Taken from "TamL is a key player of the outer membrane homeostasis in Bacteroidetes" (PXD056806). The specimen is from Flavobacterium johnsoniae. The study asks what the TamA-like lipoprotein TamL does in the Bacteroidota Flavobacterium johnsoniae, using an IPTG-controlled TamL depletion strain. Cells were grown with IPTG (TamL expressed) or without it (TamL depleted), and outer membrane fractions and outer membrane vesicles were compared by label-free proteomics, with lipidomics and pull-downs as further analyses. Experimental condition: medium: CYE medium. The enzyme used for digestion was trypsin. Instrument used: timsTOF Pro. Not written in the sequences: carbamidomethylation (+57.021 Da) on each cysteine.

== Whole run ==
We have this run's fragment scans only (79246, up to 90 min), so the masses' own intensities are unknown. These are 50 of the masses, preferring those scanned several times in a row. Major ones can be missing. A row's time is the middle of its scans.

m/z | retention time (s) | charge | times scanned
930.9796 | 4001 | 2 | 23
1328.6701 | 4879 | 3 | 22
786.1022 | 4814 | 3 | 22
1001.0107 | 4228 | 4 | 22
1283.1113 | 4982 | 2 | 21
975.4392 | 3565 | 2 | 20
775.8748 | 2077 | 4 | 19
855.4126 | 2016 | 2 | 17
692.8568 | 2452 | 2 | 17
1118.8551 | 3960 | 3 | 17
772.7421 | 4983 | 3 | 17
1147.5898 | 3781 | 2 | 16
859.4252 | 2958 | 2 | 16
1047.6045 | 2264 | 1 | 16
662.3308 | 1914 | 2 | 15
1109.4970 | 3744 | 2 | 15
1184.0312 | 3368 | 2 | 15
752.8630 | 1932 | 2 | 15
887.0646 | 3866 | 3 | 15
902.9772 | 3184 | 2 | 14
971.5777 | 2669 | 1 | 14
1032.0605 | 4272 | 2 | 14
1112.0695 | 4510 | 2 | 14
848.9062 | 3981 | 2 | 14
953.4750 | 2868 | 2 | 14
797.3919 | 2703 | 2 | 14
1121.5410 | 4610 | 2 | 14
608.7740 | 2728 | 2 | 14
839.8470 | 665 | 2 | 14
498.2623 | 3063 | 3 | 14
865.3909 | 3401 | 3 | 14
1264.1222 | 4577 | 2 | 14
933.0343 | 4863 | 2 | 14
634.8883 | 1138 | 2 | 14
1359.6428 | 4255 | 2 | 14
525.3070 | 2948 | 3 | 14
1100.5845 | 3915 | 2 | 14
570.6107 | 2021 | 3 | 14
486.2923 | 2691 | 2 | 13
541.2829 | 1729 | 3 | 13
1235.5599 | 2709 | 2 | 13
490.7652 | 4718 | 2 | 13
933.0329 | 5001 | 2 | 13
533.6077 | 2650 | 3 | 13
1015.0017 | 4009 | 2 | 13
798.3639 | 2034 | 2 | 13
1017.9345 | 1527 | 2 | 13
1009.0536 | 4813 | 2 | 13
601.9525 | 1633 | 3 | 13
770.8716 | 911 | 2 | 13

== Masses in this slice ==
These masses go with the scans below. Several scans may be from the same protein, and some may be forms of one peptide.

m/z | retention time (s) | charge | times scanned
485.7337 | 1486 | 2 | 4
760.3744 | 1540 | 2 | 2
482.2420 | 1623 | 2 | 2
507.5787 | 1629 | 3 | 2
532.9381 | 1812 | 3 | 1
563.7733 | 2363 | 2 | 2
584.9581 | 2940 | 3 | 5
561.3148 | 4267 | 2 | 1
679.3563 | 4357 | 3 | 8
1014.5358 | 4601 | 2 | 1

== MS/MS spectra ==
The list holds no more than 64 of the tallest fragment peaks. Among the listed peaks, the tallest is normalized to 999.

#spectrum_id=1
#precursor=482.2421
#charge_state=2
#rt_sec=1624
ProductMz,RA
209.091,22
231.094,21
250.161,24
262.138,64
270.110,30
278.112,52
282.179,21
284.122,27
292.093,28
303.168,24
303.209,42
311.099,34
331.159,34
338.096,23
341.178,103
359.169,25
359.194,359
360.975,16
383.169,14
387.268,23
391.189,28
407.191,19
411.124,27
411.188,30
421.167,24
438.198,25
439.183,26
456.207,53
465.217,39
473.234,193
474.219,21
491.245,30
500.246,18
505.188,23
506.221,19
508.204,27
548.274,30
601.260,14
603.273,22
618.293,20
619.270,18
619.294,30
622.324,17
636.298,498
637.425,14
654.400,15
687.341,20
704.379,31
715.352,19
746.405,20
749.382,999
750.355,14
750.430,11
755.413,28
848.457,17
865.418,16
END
Fragment annotation: 749.38 -> y6; 636.30 -> y5; 359.19 -> y3; 473.23 -> y4; 341.18 -> y3-H2O; 262.14 -> y2; 456.21 -> y4-NH3; 278.11 -> internal YN; 491.25 -> b4; 618.29 -> y5-H2O; 619.27 -> y5-NH3; 848.46 -> y7
Potential peptides:
* DVLYNPDK [very strong]
From: Alpha-ketoglutarate decarboxylase (SAMN05444388_101693, A0A1M5H4P3)

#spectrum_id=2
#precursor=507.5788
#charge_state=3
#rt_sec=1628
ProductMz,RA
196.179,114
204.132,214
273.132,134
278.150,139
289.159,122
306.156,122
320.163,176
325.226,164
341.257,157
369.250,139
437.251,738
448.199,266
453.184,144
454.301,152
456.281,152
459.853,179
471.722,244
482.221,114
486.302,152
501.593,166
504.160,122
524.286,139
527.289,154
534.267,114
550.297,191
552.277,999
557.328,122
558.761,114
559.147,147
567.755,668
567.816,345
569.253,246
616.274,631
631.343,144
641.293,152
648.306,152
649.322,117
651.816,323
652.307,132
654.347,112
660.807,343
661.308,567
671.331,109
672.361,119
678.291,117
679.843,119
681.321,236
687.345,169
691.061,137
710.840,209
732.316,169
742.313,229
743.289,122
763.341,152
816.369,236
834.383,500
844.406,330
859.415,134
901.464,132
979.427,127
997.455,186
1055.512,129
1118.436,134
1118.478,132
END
Fragment annotation: 567.76 -> y10²⁺; 834.38 -> y8; 660.81 -> y12²⁺; 448.20 -> y4; 471.72 -> b9-H2O²⁺; 816.37 -> y8-H2O; 204.13 -> y2; 997.46 -> y9; 687.35 -> b6; 524.29 -> b5; 1055.51 -> b10-H2O; 979.43 -> y9-H2O; 558.76 -> y10-H2O²⁺
Potential peptides:
* TVSVHYEGSLEN(+0.98)GK [moderate]
From: Peptidyl-prolyl cis-trans isomerase (Fjoh_2191, A5FHU6), if the peptide is right

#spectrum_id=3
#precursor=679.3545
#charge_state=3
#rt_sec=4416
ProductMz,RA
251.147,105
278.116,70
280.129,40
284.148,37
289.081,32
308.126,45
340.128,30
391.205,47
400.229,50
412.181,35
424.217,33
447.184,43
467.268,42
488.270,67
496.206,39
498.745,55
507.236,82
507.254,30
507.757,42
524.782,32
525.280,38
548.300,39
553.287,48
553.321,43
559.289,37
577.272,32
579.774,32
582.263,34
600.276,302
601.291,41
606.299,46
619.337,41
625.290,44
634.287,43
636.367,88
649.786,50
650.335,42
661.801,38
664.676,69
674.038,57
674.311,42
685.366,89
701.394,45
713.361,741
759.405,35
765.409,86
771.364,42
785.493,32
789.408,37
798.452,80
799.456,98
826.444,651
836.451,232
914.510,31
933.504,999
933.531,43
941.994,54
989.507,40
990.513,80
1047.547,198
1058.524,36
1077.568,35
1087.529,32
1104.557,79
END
Fragment annotation: 933.50 -> y8; 713.36 -> b6; 826.44 -> b7; 600.28 -> b5; 836.45 -> y7; 1047.55 -> y9; 251.15 -> b2; 685.37 -> a6; 636.37 -> y5; 765.41 -> y6; 798.45 -> a7; 674.31 -> internal PAETQF; 989.51 -> b8; 412.18 -> internal NPAE; 582.26 -> b5-H2O
Potential peptides:
* HIAYDLIYNPAETQFLK [very strong]
From: Shikimate dehydrogenase (SAMN05444388_105337, A0A1M5PDT7)

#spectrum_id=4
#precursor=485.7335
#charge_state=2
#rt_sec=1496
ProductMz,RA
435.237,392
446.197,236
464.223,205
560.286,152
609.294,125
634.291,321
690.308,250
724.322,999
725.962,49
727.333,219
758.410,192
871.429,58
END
Fragment annotation: 724.32 -> y6; 435.24 -> y3; 609.29 -> y5
Potential peptides:
* VFDSSYPR [strong]
From: Peptidyl-prolyl cis-trans isomerase (Fjoh_2191, A5FHU6)

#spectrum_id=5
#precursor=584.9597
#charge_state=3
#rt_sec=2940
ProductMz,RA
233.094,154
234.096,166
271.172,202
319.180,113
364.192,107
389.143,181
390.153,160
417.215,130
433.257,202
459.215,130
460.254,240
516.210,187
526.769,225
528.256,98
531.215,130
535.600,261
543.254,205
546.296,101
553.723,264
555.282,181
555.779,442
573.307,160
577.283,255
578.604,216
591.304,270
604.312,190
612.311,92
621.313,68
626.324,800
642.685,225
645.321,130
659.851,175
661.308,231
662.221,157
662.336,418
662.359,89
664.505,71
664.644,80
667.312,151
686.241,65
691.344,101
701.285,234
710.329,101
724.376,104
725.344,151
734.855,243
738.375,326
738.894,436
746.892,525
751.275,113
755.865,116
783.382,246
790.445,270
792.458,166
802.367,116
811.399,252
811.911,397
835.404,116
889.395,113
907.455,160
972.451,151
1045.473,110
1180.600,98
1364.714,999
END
Fragment annotation: 1364.71 -> y13; 626.32 -> y12²⁺; 746.89 -> y14²⁺; 662.34 -> y6; 738.38 -> y14-NH3²⁺; 790.45 -> y7; 811.40 -> y15²⁺; 661.31 -> b12²⁺; 526.77 -> y9²⁺; 271.17 -> y2-NH3; 389.14 -> b3; 555.28 -> y10²⁺; 233.09 -> a2; 645.32 -> y6-NH3; 1180.60 -> y11
Potential peptides:
* MEQLAAGFDKTESGLR [very strong]
From: Peptidyl-prolyl cis-trans isomerase (Fjoh_2191, A5FHU6)

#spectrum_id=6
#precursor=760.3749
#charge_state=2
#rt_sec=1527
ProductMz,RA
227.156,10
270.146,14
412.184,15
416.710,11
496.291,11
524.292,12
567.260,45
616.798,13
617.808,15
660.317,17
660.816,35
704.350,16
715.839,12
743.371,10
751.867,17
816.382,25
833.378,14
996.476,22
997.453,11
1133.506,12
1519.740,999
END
Fragment annotation: 1519.74 -> prec; 567.26 -> y10²⁺; 816.38 -> b7; 996.48 -> y9; 660.32 -> y12²⁺; 751.87 -> prec-NH3²⁺; 704.35 -> y7; 270.15 -> b3-H2O; 616.80 -> y11²⁺; 524.29 -> b5; 1133.51 -> y10
Potential peptides:
* TVSVHYEGSLENGK [strong]
From: Peptidyl-prolyl cis-trans isomerase (Fjoh_2191, A5FHU6)

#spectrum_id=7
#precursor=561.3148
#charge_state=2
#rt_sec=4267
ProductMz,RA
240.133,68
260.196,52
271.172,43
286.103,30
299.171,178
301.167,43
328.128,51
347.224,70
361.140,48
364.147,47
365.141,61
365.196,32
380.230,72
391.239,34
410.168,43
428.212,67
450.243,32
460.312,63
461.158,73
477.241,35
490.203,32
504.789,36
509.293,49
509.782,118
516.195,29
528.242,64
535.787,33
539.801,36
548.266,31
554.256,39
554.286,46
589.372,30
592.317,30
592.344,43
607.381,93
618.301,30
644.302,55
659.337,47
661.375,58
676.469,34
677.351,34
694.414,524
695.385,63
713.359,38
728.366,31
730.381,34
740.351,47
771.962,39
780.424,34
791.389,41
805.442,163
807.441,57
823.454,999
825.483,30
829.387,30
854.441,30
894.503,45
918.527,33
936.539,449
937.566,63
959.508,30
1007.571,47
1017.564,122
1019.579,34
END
Fragment annotation: 823.45 -> y7; 694.41 -> y6; 936.54 -> y8; 299.17 -> b3; 805.44 -> y7-H2O; 607.38 -> y5; 347.22 -> y3; 428.21 -> b4; 460.31 -> y4; 644.30 -> b6-H2O; 260.20 -> y2; 364.15 -> internal ESF; 1007.57 -> y9; 271.17 -> a3; 918.53 -> y8-H2O; 589.37 -> y5-H2O
Potential peptides:
* NAIESFISLK [very strong]
From: Peptidyl-prolyl cis-trans isomerase (Fjoh_2191, A5FHU6)

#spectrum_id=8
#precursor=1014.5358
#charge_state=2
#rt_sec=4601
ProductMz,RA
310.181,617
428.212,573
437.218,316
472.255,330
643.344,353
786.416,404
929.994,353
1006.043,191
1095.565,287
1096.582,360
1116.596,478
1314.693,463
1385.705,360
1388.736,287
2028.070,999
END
Fragment annotation: 2028.07 -> prec; 310.18 -> y2; 1314.69 -> y11; 1096.58 -> b12-NH3; 1385.71 -> y12; 643.34 -> b7; 1095.57 -> b12-H2O
Potential peptides:
* LGQSSGIAAQSLEYVLTYK [weak]
From: Transporter, hydrophobe/amphiphile efflux-1 (HAE1) family (Fjoh_4408, A5FBL0), if the peptide is right

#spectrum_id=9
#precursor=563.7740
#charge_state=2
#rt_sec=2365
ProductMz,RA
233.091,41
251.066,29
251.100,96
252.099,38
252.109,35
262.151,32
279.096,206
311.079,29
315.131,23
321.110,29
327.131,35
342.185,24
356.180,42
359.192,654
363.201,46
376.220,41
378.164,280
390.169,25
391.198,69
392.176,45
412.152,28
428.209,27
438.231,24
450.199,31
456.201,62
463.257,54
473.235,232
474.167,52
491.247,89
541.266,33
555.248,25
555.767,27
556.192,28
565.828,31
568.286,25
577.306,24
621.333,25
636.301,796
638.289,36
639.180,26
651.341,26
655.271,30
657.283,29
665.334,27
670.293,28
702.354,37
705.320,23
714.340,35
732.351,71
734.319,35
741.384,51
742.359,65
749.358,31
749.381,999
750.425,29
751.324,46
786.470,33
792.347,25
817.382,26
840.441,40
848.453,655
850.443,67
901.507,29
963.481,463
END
Compared with scan 1, this peptide measures about 163.06 Da heavier. Recurring here: that scan's y3, y4, y5, y6 and y7.
Fragment annotation: 749.38 -> y6; 636.30 -> y5; 848.45 -> y7; 359.19 -> y3; 963.48 -> y8; 378.16 -> b3; 473.24 -> y4; 279.10 -> b2; 251.10 -> a2; 491.25 -> b4; 732.35 -> y6-NH3; 391.20 -> internal LYN; 456.20 -> y4-NH3; 463.26 -> a4; 751.32 -> b6-NH3; 376.22 -> internal VLY; 327.13 -> internal NPD
Potential peptides:
* YDVLYNPDK [very strong]
From: Alpha-ketoglutarate decarboxylase (SAMN05444388_101693, A0A1M5H4P3)

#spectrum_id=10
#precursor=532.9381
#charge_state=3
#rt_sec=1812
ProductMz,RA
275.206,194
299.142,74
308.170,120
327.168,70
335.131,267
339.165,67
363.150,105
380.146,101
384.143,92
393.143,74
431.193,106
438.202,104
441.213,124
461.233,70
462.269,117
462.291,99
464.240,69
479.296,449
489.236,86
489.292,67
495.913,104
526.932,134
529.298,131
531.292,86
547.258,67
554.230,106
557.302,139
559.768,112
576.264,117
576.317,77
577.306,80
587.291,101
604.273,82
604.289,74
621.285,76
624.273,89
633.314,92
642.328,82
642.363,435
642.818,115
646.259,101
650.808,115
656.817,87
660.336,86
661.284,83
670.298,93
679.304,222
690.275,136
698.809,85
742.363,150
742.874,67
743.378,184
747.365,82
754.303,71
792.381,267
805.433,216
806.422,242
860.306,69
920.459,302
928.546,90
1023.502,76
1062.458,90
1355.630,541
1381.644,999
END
Fragment annotation: 1355.63 -> y11; 479.30 -> y4; 642.36 -> y5; 920.46 -> y7; 792.38 -> b7; 805.43 -> y6; 275.21 -> y2; 742.36 -> y12²⁺; 526.93 -> prec-H2O³⁺; 462.27 -> b4; 559.77 -> b9²⁺; 380.15 -> internal TDY; 660.34 -> b6-NH3; 576.32 -> b5
Potential peptides:
* LKGYNTDYYGFKK [very strong]
From: Shikimate dehydrogenase (SAMN05444388_105337, A0A1M5PDT7)

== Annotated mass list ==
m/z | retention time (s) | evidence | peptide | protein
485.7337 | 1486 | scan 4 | VFDSSYPR | Peptidyl-prolyl cis-trans isomerase (A5FHU6)
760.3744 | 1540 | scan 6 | TVSVHYEGSLENGK | Peptidyl-prolyl cis-trans isomerase (A5FHU6)
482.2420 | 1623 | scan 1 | DVLYNPDK | Alpha-ketoglutarate decarboxylase (A0A1M5H4P3)
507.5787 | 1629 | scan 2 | TVSVHYEGSLEN(+0.98)GK (uncertain) | Peptidyl-prolyl cis-trans isomerase (A5FHU6), if the peptide is right
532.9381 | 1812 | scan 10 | LKGYNTDYYGFKK | Shikimate dehydrogenase (A0A1M5PDT7)
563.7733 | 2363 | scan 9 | YDVLYNPDK | Alpha-ketoglutarate decarboxylase (A0A1M5H4P3)
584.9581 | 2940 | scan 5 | MEQLAAGFDKTESGLR | Peptidyl-prolyl cis-trans isomerase (A5FHU6)
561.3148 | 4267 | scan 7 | NAIESFISLK | Peptidyl-prolyl cis-trans isomerase (A5FHU6)
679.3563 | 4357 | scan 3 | HIAYDLIYNPAETQFLK | Shikimate dehydrogenase (A0A1M5PDT7)
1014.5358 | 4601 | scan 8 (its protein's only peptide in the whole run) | LGQSSGIAAQSLEYVLTYK (uncertain) | Transporter, hydrophobe/amphiphile efflux-1 (HAE1) family (A5FBL0), if the peptide is right (rests on one peptide)

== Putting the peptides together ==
- Scans 1 and 9: 2 peptides of Alpha-ketoglutarate decarboxylase (SAMN05444388_101693, A0A1M5H4P3). These scans cover residues 160-168 of its 183 residues.
- Scans 3 and 10: 2 peptides of Shikimate dehydrogenase (SAMN05444388_105337, A0A1M5PDT7). These scans cover residues 101-113 and 204-220 of its 249 residues.
- Scans 4, 5, 6 and 7: 4 peptides of Peptidyl-prolyl cis-trans isomerase (Fjoh_2191, A5FHU6). These scans cover residues 165-174, 192-207 and 224-245 of its 310 residues. Scan 2 may belong here too.